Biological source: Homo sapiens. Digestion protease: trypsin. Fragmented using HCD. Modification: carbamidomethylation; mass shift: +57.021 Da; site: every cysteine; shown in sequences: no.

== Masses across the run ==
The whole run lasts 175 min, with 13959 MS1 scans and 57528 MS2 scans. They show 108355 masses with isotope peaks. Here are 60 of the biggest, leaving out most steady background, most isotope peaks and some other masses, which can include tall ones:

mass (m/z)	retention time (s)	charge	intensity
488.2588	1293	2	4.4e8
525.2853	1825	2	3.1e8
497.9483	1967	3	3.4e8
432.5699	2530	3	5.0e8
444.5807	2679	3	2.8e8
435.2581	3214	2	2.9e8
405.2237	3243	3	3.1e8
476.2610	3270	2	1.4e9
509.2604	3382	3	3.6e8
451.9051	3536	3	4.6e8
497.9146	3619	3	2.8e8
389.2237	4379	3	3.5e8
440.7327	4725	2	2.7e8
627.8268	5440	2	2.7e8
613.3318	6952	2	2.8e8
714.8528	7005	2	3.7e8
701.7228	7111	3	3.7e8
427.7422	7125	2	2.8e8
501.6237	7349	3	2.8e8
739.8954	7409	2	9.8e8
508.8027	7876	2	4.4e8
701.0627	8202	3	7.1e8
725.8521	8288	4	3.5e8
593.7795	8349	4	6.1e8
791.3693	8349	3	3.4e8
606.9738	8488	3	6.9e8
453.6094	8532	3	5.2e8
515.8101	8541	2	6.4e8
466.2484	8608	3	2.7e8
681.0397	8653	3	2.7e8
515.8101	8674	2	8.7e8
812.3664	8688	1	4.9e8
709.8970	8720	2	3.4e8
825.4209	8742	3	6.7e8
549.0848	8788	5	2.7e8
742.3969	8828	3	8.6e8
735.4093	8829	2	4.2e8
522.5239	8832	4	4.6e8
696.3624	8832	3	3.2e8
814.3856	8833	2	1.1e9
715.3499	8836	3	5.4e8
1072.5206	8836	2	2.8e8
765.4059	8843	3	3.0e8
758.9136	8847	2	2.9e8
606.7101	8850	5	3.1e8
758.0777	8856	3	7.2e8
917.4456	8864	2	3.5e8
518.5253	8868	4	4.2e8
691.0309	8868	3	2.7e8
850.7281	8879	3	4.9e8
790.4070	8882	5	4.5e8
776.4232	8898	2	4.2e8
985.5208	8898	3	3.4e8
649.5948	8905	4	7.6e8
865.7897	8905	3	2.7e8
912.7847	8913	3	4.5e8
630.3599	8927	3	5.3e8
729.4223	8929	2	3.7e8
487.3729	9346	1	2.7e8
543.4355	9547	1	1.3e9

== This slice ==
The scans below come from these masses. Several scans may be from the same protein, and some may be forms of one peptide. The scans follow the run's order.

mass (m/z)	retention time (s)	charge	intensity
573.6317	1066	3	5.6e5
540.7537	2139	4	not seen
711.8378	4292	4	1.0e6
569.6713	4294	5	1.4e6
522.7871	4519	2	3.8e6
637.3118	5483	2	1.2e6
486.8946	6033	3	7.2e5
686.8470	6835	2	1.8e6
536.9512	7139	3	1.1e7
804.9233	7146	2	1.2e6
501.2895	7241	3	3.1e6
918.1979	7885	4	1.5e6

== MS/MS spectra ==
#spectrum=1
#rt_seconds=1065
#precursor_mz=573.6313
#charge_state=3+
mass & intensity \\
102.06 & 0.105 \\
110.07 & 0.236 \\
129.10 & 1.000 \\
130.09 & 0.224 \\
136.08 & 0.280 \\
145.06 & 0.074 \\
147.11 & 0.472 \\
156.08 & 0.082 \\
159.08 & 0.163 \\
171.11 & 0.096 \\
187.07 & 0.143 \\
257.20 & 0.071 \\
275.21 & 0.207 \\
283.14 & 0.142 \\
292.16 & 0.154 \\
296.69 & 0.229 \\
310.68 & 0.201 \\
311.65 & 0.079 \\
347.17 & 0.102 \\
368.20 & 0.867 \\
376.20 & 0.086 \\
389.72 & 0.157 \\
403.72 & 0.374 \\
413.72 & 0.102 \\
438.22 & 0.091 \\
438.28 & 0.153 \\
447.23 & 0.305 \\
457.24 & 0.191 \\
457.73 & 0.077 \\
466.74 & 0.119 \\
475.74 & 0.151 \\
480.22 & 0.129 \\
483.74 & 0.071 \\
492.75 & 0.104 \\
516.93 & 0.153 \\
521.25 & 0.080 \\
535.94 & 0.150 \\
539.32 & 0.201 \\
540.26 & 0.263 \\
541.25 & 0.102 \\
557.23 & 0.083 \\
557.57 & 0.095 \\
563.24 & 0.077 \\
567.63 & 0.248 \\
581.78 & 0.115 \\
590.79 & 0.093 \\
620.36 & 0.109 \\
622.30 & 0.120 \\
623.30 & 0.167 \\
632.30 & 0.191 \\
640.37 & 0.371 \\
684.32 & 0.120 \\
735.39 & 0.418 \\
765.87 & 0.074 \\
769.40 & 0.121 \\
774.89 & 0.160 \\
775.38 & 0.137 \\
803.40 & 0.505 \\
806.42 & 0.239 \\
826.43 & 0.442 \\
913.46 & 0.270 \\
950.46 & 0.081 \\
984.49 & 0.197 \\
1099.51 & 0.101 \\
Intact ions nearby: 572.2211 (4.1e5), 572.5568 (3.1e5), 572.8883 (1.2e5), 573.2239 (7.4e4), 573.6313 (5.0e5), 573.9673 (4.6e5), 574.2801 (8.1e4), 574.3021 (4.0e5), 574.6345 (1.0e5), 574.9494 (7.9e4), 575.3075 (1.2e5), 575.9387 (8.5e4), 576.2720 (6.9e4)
Suggested sequence: LGHRGVDASGETTYKK [very high]
Protein: Phosphatidylinositol 4-phosphate 5-kinase type-1 gamma (PIP5K1C, O60331)
Marked peaks:
y1-18: 129.10
b7^2: 368.20
y15^2: 803.40
y1: 147.11
y7: 826.43
b7: 735.39
b8^2: 403.72
y5: 640.37
b9^2: 447.23
Imm-Y: 136.08
y8: 913.46
b11^2: 540.26
p-18^3: 567.63
b8: 806.42
Imm-H: 110.07
y1-17: 130.09
y2: 275.21
b6^2: 310.68
y4: 539.32
y9: 984.49
y8^2: 457.24
b13-18^2: 632.30
int(AS): 159.08
y14^2: 774.89
int(YK): 292.16
y14^3: 516.93
b10^2: 475.74
y15^3: 535.94
int(DA): 187.07
y6: 769.40
b10-18^2: 466.74
b12-18^2: 581.78
b6: 620.36
Imm-E: 102.06
y9^2: 492.75
y7^2: 413.72
b2: 171.11
b12^2: 590.79
b9-18^2: 438.22
y6-18^2: 376.20
int(SG): 145.06
y9-18^2: 483.74
y2-18: 257.20

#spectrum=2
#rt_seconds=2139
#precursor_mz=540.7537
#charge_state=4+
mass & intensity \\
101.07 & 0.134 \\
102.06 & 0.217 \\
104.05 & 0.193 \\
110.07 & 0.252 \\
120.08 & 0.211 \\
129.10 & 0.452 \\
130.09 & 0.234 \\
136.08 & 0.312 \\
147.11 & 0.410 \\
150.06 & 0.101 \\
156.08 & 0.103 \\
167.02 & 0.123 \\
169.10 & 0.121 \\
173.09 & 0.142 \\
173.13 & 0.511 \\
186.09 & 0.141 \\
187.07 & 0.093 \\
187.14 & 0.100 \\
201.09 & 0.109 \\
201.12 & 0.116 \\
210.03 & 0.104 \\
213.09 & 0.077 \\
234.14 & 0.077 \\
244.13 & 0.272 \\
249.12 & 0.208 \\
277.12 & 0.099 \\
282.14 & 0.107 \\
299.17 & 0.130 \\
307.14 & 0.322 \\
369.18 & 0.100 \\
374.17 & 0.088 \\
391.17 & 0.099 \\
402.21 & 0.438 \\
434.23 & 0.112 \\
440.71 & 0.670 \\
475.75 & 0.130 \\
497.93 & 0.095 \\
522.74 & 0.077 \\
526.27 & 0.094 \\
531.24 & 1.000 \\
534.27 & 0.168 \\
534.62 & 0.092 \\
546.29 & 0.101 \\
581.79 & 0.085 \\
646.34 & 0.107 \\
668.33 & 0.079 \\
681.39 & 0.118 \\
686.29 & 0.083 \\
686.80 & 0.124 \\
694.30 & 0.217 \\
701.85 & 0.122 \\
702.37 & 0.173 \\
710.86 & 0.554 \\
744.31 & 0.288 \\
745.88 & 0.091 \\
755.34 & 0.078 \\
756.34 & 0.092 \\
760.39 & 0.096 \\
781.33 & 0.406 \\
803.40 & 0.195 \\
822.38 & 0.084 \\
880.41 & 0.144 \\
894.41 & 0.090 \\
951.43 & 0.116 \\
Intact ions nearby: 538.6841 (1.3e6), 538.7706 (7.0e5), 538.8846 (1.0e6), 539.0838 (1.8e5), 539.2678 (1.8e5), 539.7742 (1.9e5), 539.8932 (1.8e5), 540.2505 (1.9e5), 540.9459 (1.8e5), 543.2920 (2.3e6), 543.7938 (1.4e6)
Suggested sequence: LCDKPASPRHYSPVECDK via the M+1 peak [very low]
Protein: Disks large homolog 2 (DLG2, Q15700), if the peptide is right
Marked peaks:
y1-18: 129.10
y1: 147.11
Imm-Y: 136.08
y2-18: 244.13
Imm-H: 110.07
y1-17: 130.09
Imm-E: 102.06
y6^2: 374.17
b10^2: 581.79
b7-17: 755.34

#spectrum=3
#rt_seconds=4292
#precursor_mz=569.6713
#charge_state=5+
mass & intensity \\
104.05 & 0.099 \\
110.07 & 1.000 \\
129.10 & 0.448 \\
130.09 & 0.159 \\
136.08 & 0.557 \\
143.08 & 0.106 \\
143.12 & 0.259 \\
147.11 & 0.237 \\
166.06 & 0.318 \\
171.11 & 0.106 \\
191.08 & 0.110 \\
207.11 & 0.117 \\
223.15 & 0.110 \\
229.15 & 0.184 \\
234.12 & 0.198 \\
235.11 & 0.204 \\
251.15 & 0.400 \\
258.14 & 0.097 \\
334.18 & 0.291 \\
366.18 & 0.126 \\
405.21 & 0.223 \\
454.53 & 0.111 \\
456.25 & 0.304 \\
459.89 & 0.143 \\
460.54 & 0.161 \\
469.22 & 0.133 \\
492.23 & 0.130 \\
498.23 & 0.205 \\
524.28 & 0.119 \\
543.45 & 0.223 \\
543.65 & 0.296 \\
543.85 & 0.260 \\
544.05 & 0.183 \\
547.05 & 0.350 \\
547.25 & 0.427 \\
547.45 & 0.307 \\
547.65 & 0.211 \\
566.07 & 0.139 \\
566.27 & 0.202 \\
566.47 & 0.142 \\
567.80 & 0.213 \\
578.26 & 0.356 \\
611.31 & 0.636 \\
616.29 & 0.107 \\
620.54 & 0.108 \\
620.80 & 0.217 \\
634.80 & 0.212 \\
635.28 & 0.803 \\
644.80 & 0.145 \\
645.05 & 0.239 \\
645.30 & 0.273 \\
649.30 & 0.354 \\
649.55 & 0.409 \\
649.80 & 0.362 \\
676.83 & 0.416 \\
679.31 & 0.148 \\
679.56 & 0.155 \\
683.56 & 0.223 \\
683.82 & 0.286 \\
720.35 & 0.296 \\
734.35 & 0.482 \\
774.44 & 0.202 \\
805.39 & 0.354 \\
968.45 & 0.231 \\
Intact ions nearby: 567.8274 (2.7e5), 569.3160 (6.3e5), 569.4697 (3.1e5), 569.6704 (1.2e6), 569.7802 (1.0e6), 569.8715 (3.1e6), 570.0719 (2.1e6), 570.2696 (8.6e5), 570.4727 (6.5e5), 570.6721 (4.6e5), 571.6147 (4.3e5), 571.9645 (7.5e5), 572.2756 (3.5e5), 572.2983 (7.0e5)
Suggested sequence: IHDLREQMMNHSMSSGSGSLRTNQK [high]
Protein: Disks large homolog 2 (DLG2, Q15700)
Marked peaks:
Imm-H: 110.07
y12^2: 611.31
y1-18: 129.10
y24^5 13C: 547.25
y13^2: 676.83
b2: 251.15
y24^5: 547.05
y24^5 13C2: 547.45
y14^2: 720.35
y1: 147.11
y11^2: 567.80
b10^2: 634.80
y24^5 13C3: 547.65
b12^3: 498.23
p-17^5: 566.27
y1-17: 130.09
p-17^5 13C: 566.47
p-18^5: 566.07
b11^3: 469.22
b3: 366.18
y10^2: 524.28
a2: 223.15
Imm-M: 104.05
y2-17: 258.14
Probable co-eluting peptide: GIYAVGDVCGK, charge 2, m/z 569.78; its peaks: b2 171.11, b3 334.18, b4 405.21, y5 578.26, y6 635.28, y7 734.35, y8 805.39, y9 968.45

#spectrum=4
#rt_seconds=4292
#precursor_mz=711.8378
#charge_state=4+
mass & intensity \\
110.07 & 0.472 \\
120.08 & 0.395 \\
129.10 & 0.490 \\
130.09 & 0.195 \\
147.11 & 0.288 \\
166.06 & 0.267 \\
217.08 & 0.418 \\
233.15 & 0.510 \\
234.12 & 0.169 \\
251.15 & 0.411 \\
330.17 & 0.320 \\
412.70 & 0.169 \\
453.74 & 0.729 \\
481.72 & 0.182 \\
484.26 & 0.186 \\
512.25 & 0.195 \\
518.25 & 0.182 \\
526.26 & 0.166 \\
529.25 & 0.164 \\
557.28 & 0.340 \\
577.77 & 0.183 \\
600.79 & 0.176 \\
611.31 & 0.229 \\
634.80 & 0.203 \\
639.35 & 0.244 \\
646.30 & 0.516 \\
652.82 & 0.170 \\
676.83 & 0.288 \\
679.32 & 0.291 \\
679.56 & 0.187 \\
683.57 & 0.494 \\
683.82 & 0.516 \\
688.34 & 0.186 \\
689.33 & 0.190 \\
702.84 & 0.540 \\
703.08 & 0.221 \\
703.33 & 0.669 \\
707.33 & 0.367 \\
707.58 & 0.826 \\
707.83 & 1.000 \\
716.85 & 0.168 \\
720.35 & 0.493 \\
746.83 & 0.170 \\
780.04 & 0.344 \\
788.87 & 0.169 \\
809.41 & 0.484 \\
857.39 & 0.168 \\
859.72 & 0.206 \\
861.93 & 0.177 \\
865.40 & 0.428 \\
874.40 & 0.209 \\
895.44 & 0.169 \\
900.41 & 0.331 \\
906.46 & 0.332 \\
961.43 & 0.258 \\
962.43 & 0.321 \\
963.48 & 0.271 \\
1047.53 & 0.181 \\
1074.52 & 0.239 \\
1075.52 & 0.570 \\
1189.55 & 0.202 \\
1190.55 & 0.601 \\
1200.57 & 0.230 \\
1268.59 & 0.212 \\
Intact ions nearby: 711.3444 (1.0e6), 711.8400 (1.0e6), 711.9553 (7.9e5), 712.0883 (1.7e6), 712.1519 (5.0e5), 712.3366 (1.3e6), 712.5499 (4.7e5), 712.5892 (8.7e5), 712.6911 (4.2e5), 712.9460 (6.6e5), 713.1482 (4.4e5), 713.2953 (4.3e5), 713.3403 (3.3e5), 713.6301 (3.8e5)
Same neutral mass as scan 3, at another charge and at about the same time. The peaks in common include scan 3's b2, b10^2, y1, y12^2, y13^2 and y14^2.
Suggested sequence: IHDLREQMMNHSMSSGSGSLRTNQK [high]
Protein: Disks large homolog 2 (DLG2, Q15700)
Marked peaks:
p-17^4 13C: 707.83
p-17^4: 707.58
b11^2: 703.33
y24^4 13C: 683.82
y24^4: 683.57
y14^2: 720.35
y1-18: 129.10
Imm-H: 110.07
y23^3: 865.40
b2: 251.15
p-18^4: 707.33
y13^2: 676.83
y1: 147.11
y12^2: 611.31
b10: 1268.59
b10^2: 634.80
b8^2: 512.25
y1-17: 130.09
b9^2: 577.77
b12^2: 746.83
y15^2: 788.87
b23^3: 857.39
y15^3: 526.26

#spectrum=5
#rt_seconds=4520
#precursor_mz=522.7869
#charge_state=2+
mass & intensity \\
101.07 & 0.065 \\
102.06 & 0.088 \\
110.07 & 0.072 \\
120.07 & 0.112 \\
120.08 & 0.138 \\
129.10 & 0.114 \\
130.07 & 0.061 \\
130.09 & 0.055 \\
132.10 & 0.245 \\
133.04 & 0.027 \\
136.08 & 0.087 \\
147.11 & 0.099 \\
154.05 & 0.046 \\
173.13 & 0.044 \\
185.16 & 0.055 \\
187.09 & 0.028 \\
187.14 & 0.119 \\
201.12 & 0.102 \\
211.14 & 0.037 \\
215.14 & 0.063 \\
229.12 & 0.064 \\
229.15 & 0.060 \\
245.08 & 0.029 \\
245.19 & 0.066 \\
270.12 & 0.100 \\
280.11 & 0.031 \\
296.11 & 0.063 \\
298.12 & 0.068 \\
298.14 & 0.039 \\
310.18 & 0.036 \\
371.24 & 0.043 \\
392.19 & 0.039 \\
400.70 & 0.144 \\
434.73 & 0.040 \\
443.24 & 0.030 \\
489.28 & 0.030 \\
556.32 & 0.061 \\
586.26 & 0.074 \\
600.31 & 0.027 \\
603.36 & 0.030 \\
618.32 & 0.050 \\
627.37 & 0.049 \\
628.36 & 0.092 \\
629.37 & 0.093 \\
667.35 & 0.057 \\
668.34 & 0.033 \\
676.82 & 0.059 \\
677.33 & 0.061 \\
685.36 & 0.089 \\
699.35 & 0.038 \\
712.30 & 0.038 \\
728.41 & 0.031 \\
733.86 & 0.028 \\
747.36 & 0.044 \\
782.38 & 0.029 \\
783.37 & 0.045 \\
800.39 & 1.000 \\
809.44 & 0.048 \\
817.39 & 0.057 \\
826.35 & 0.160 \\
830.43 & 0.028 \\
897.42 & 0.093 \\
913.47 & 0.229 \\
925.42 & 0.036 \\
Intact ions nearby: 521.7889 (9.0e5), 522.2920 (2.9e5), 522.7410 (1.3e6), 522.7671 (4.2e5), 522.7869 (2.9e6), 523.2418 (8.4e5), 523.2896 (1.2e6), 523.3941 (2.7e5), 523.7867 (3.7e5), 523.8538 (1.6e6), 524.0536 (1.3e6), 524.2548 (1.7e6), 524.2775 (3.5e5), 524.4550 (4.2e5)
Suggested sequence: TLRGQEDLI [very high]
Protein: a variant or close relative of Disks large homolog 2 (DLG2, Q15700)
Marked peaks:
b7: 800.39
y1: 132.10
b8: 913.47
b7^2: 400.70
a2: 187.14
int(DL-28): 201.12
b6: 685.36
Imm-E: 102.06
y2: 245.19
Imm-Q: 101.07
int(DL): 229.12
b2: 215.14
b5: 556.32
b6-18: 667.35
b7-17: 783.37
b3: 371.24
b7-17^2: 392.19
b6-17: 668.34
b7-18: 782.38
int(ED): 245.08
y7: 830.43

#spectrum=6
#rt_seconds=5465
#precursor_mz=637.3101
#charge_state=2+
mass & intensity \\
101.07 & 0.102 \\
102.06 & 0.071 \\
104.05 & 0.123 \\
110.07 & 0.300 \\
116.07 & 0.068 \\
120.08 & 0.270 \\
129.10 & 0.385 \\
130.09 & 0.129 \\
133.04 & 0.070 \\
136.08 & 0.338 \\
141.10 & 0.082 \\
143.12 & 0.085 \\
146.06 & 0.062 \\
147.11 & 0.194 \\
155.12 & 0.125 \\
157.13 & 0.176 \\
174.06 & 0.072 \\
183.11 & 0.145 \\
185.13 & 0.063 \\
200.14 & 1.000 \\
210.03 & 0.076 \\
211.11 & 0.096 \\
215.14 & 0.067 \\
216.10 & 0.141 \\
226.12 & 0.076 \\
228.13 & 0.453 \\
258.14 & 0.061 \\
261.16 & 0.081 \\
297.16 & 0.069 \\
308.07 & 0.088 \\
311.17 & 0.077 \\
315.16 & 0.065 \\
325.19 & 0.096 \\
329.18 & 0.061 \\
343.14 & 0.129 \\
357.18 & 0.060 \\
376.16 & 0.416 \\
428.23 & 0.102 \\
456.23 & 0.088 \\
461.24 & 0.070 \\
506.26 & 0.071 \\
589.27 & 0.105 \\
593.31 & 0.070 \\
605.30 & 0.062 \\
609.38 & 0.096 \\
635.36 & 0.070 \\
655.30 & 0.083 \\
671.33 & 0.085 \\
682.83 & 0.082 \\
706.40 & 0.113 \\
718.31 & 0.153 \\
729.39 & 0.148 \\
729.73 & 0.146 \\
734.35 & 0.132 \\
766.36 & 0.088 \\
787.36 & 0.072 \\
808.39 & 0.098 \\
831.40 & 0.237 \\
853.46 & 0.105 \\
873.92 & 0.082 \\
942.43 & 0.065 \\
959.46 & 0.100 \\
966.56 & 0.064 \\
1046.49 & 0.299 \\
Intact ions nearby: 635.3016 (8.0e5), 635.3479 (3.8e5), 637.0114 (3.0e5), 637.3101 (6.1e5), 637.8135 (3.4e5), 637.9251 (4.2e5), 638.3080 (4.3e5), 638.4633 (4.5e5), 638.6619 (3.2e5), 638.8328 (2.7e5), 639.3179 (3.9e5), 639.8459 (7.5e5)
Suggested sequence: NLSQIENVHGY [very high]
Protein: Disks large homolog 2 (DLG2, Q15700)
Marked peaks:
a2: 200.14
b2: 228.13
y3: 376.16
Imm-Y: 136.08
Imm-H: 110.07
y9: 1046.49
y7: 831.40
y6: 718.31
int(SQ): 216.10
y5: 589.27
Imm-Q: 101.07
y8: 959.46
b2-17: 211.11
int(LSQ-18): 311.17
Imm-E: 102.06
b3-18: 297.16
y8-17: 942.43
b3: 315.16
int(LSQ): 329.18
int(IEN): 357.18

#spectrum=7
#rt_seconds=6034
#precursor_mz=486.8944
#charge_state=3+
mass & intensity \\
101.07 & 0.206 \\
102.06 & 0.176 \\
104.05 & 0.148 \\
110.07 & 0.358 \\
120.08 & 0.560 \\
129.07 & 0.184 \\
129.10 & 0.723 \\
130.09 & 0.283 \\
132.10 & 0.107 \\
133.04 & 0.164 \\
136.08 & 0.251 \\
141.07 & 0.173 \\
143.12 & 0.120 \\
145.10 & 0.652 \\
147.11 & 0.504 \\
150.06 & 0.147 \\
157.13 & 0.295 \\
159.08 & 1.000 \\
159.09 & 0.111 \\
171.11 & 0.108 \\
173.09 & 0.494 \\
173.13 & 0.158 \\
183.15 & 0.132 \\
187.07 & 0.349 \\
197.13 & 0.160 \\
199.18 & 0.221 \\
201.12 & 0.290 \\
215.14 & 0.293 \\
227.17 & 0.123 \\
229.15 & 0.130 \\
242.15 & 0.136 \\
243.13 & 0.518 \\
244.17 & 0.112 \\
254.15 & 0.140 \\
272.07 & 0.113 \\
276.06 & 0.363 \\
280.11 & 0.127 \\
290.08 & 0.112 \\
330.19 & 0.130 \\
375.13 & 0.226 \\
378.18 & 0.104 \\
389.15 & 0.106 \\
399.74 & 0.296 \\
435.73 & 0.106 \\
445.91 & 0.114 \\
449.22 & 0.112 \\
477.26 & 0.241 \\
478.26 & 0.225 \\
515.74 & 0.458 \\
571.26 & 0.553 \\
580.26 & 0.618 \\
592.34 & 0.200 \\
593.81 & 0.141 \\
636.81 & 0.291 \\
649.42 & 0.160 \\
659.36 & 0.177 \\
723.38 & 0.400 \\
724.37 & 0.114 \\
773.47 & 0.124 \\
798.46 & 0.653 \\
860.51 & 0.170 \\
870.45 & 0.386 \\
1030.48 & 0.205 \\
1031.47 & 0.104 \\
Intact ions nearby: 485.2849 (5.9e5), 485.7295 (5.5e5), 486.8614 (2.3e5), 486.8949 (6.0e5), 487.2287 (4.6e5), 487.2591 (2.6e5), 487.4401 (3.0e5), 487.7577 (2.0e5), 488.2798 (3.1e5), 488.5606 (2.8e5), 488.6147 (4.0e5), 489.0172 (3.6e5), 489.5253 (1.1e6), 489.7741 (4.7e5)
Suggested sequence: DAIECFMTRTSK [very high]
Protein: Alpha/beta hydrolase domain-containing protein 17B (ABHD17B, Q5VST6)
Marked peaks:
a2: 159.08
y1-18: 129.10
y9^2: 580.26
Imm-F: 120.08
y9-18^2: 571.26
y1: 147.11
y8^2: 515.74
y6: 723.38
y7: 870.45
b2: 187.07
y10^2: 636.81
y1-17: 130.09
y8: 1030.48
y5: 592.34
Imm-E: 102.06
Imm-C(cam): 133.04
Imm-M: 104.05
y7^2: 435.73

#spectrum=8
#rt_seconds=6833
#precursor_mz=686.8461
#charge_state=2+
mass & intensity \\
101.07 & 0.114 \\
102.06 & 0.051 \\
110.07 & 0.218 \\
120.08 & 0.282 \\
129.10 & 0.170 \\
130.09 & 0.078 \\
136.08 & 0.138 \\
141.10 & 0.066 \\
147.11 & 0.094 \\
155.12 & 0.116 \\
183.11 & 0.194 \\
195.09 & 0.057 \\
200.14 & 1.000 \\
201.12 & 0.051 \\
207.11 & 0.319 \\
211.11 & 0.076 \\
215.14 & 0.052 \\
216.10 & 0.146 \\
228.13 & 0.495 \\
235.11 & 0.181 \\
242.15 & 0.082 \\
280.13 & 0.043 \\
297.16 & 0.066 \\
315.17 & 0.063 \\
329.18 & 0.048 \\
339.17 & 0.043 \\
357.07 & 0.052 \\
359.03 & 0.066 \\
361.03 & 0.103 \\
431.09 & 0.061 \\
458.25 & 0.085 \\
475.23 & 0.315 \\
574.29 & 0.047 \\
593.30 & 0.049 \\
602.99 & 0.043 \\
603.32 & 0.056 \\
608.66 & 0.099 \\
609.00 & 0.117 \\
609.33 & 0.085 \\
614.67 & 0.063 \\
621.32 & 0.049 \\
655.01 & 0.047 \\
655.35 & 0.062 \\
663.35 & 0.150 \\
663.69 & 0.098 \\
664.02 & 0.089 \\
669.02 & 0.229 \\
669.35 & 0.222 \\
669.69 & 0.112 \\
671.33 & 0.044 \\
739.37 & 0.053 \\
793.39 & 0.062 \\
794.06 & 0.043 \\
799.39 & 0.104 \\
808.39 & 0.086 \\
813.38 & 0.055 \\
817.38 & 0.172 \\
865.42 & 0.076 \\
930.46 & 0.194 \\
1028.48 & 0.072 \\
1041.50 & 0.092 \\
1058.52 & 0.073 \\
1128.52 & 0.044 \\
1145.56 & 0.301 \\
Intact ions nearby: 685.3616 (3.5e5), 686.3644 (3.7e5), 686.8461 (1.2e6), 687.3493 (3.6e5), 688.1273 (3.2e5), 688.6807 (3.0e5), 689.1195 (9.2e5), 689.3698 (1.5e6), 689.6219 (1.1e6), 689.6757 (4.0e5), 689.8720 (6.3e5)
Relative to scan 6, the neutral mass is about 99.07 Da heavier. Recurring here: that scan's b2 and b3. Shifted by that mass: scan 6's y3 to 475.23 (y4 here), y6 to 817.38 (y7 here), y7 to 930.46 (y8 here), y8 to 1058.52 (y9 here), y9 to 1145.56 (y10 here).
Suggested sequence: NLSQIENVHGYV [very high]
Protein: Disks large homolog 2 (DLG2, Q15700)
Marked peaks:
a2: 200.14
b2: 228.13
y4: 475.23
y10: 1145.56
Imm-H: 110.07
y8: 930.46
int(LS-18): 183.11
y7: 817.38
int(SQ): 216.10
Imm-Y: 136.08
Imm-Q: 101.07
b7: 799.39
y9-17: 1041.50
int(QI): 242.15
b2-17: 211.11
y9: 1058.52
b3-18: 297.16
b3: 315.17
int(HG): 195.09
int(LS): 201.12
Imm-E: 102.06
y11-17^2: 621.32
int(LSQ): 329.18
y5: 574.29

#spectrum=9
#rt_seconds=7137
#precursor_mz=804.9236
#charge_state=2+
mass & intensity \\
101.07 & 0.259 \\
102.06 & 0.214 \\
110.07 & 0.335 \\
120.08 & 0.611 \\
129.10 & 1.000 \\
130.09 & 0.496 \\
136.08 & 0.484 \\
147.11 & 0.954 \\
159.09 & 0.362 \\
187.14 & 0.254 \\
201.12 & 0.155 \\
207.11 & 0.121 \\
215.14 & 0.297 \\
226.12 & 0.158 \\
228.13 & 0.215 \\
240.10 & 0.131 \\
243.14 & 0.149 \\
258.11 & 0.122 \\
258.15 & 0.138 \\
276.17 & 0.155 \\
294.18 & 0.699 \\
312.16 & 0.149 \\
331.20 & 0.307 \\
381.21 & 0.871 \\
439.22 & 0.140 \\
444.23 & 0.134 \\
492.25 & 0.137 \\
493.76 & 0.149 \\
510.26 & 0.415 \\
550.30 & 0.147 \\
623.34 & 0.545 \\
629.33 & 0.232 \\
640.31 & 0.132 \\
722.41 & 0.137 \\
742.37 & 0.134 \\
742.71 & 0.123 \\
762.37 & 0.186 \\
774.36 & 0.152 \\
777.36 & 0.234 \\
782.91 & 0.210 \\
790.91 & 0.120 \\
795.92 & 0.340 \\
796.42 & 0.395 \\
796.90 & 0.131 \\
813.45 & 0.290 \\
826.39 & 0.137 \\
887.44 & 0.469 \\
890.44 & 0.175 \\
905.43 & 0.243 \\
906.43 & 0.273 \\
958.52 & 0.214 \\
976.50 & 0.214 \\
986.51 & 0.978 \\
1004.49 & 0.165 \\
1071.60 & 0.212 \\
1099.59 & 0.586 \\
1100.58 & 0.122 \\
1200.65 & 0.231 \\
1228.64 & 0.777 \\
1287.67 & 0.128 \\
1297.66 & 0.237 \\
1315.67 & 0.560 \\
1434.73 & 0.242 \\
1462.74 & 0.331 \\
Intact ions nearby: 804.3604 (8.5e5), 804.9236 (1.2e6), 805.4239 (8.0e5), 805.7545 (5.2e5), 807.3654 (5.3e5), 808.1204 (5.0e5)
Suggested sequence: TLQRDCLVLESFK [very high]
Protein: Phosphatidylinositol 4-phosphate 5-kinase type-1 gamma (PIP5K1C, O60331)
Marked peaks:
y1-18: 129.10
b8: 986.51
y1: 147.11
y3: 381.21
b10: 1228.64
y2: 294.18
Imm-F: 120.08
b9: 1099.59
b11: 1315.67
y5: 623.34
y1-17: 130.09
b7: 887.44
y4: 510.26
p-17^2: 796.42
p-18^2: 795.92
b12: 1462.74
b2: 215.14
Imm-Q: 101.07
a2: 187.14
b11-18: 1297.66
a10: 1200.65
a8: 958.52
Imm-E: 102.06
a9: 1071.60
y2-18: 276.17
b6: 774.36
int(LE): 243.14
b8^2: 493.76
b9^2: 550.30
y4-18: 492.25
y6: 722.41
b7^2: 444.23
a11: 1287.67

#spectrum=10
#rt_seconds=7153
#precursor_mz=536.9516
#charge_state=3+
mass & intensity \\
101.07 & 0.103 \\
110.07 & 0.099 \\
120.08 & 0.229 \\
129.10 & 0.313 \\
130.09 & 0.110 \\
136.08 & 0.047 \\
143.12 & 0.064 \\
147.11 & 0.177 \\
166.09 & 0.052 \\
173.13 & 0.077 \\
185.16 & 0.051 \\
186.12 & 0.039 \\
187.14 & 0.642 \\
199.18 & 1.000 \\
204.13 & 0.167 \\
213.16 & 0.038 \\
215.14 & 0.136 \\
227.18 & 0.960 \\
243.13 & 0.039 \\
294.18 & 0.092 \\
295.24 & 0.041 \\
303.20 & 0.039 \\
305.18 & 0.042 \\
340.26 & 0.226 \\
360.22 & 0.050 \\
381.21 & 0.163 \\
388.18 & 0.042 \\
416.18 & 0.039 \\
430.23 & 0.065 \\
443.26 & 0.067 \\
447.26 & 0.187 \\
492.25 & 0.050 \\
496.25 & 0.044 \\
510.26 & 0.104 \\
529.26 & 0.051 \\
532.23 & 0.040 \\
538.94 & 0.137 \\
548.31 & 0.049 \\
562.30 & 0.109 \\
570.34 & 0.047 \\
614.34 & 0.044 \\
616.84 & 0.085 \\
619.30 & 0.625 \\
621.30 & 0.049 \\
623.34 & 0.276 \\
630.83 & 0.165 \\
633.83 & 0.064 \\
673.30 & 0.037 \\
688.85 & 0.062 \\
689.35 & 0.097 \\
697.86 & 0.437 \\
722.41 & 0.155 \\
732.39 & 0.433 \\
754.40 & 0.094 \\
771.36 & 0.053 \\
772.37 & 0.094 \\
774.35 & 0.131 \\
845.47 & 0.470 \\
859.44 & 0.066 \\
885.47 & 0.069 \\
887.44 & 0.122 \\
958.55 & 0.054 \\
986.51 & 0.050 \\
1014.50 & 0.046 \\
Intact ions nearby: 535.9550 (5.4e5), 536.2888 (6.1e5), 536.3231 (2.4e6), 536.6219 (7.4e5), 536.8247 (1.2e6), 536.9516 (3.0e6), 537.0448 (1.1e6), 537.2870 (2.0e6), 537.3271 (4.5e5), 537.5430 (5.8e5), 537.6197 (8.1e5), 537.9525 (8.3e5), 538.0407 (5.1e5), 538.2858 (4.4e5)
The same neutral mass as scan 9, at another charge and at about the same time. Shared peaks include that scan's b7, b8, y1, y2, y3, y4, y5 and y6.
Suggested sequence: TLQRDCLVLESFK [very high]
Protein: Phosphatidylinositol 4-phosphate 5-kinase type-1 gamma (PIP5K1C, O60331)
Marked peaks:
a2: 187.14
y11^2: 697.86
y1-18: 129.10
y5: 623.34
Imm-F: 120.08
y1: 147.11
y3: 381.21
y6: 722.41
b2: 215.14
b6: 774.35
b7: 887.44
y1-17: 130.09
y4: 510.26
Imm-Q: 101.07
y11-17^2: 689.35
y12^2: 754.40
y2: 294.18
a7: 859.44
y10^2: 633.83
y11-18^2: 688.85
b8: 986.51
y4-18: 492.25

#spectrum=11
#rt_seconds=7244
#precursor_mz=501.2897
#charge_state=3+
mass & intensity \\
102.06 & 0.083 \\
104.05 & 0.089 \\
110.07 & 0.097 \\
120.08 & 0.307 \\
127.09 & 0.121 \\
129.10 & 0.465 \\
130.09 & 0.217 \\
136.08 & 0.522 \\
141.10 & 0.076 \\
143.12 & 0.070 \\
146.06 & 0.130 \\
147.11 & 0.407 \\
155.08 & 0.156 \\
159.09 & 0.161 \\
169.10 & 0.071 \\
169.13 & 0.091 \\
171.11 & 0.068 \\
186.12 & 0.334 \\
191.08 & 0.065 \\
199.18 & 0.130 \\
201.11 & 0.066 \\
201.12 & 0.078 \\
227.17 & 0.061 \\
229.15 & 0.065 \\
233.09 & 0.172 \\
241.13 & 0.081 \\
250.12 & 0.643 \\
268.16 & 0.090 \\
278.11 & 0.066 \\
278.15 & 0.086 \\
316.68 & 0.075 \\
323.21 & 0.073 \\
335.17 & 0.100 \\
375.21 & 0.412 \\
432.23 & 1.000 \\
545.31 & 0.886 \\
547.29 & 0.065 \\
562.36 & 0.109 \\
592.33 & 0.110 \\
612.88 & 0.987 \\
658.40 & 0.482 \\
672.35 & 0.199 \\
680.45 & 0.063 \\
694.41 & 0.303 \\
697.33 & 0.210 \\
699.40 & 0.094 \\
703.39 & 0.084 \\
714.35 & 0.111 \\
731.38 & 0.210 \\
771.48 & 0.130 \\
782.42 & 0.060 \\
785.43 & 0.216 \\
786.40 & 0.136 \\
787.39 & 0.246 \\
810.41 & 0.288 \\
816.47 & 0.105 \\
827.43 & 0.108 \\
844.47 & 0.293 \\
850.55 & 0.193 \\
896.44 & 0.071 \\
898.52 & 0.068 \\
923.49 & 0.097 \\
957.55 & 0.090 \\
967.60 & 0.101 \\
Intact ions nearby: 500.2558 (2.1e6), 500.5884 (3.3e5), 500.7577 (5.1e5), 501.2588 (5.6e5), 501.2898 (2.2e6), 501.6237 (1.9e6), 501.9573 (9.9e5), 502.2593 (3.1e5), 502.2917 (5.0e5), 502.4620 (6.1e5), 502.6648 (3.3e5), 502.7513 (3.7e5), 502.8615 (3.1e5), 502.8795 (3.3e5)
Suggested sequence: NYTRPVIILGPMK [very high]
Protein: Disks large homolog 2 (DLG2, Q15700) (or a close relative)
Marked peaks:
y4: 432.23
y11^2: 612.88
y5: 545.31
a2: 250.12
Imm-Y: 136.08
y6: 658.40
y1-18: 129.10
y3: 375.21
y1: 147.11
y12^2: 694.41
b7: 844.47
y1-17: 130.09
b6: 731.38
int(GP): 155.08
y7: 771.48
int(II-28): 199.18
int(GP-28): 127.09
b6-17: 714.35
y10^2: 562.36
b7-17: 827.43
a7: 816.47
y9: 967.60
int(LGP): 268.16
b8: 957.55
Imm-M: 104.05
y2: 278.15
a6: 703.39
int(LG-28): 143.12
int(LG): 171.11
b2: 278.11
int(II): 227.17

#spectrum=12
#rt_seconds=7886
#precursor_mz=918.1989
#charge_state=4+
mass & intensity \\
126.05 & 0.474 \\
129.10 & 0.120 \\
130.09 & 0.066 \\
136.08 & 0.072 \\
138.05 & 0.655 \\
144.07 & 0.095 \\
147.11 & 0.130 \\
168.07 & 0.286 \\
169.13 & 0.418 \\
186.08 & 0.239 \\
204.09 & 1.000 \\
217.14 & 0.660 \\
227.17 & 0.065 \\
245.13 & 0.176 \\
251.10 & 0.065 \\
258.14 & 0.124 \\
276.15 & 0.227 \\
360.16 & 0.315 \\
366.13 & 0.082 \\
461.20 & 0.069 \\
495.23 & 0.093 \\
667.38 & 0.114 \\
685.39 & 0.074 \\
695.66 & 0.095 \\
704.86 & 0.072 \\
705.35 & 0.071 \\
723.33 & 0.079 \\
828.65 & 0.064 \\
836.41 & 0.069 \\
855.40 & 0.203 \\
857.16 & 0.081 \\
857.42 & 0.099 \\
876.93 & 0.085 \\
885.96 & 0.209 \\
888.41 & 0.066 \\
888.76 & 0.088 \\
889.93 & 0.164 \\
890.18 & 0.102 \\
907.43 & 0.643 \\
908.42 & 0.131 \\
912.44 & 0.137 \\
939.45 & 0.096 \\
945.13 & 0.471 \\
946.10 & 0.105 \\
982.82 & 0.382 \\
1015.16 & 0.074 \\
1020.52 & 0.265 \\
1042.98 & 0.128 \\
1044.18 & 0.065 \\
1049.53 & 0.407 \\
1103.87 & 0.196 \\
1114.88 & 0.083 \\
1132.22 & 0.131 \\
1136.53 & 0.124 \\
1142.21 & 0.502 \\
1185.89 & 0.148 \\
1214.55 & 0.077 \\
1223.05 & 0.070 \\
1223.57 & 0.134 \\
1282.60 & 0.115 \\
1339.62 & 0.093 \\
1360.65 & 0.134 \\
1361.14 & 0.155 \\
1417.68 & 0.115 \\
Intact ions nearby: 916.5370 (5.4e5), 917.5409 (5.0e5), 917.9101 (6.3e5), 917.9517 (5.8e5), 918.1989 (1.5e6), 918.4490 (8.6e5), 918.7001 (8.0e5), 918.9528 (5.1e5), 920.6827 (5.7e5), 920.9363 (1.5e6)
Suggested sequence: IMDYSLLLGVHNIDQHERERQAQGAQSTSDEK via the M+1 peak [moderate]; or IMDYSLLLGVHN[Deamidated]IDQHERERQAQGAQSTSDEK [very low]
Protein: Phosphatidylinositol 4-phosphate 5-kinase type-1 gamma (PIP5K1C, O60331)
Marked peaks (top candidate):
a2: 217.14
y24^3: 907.43
y30^3: 1142.21
y25^3: 945.13
y28^3: 1049.53
y26^3: 982.82
b3: 360.16
y27^3: 1020.52
y2: 276.15
y22^3: 855.40
y29^3: 1103.87
b2: 245.13
y31^3: 1185.89
y24^2: 1360.65
y1: 147.11
y18^2: 1042.98
y2-18: 258.14
y1-18: 129.10
y22^2: 1282.60
y18^3: 695.66
b6: 723.33
Imm-Y: 136.08
b7: 836.41
y1-17: 130.09
y23^3: 888.41
int(LL): 227.17
int(YS): 251.10

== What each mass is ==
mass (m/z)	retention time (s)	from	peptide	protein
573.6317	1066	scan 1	LGHRGVDASGETTYKK	PIP5K1C
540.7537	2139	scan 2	LCDKPASPRHYSPVECDK via the M+1 peak (only a guess)	DLG2, if the peptide is right
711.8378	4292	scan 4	IHDLREQMMNHSMSSGSGSLRTNQK	DLG2
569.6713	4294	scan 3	IHDLREQMMNHSMSSGSGSLRTNQK	DLG2
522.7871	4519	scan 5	TLRGQEDLI	a variant or close relative of DLG2
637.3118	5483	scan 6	NLSQIENVHGY	DLG2
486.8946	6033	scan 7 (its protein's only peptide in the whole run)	DAIECFMTRTSK	ABHD17B (rests on one peptide)
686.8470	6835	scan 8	NLSQIENVHGYV	DLG2
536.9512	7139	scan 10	TLQRDCLVLESFK	PIP5K1C
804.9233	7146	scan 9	TLQRDCLVLESFK	PIP5K1C
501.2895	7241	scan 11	NYTRPVIILGPMK	DLG2 (or a close relative)
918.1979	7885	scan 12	IMDYSLLLGVHNIDQHERERQAQGAQSTSDEK via the M+1 peak (uncertain)	PIP5K1C

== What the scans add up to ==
- Scans 1, 9, 10 and 12: 3 peptides of Phosphatidylinositol 4-phosphate 5-kinase type-1 gamma (PIP5K1C, O60331). These scans cover residues 58-73 and 301-345 of its 668 residues.
- Scans 3, 4, 5, 6, 8 and 11: 5 peptides of Disks large homolog 2 (DLG2, Q15700) or of its close relatives. Scan 2 may belong here too.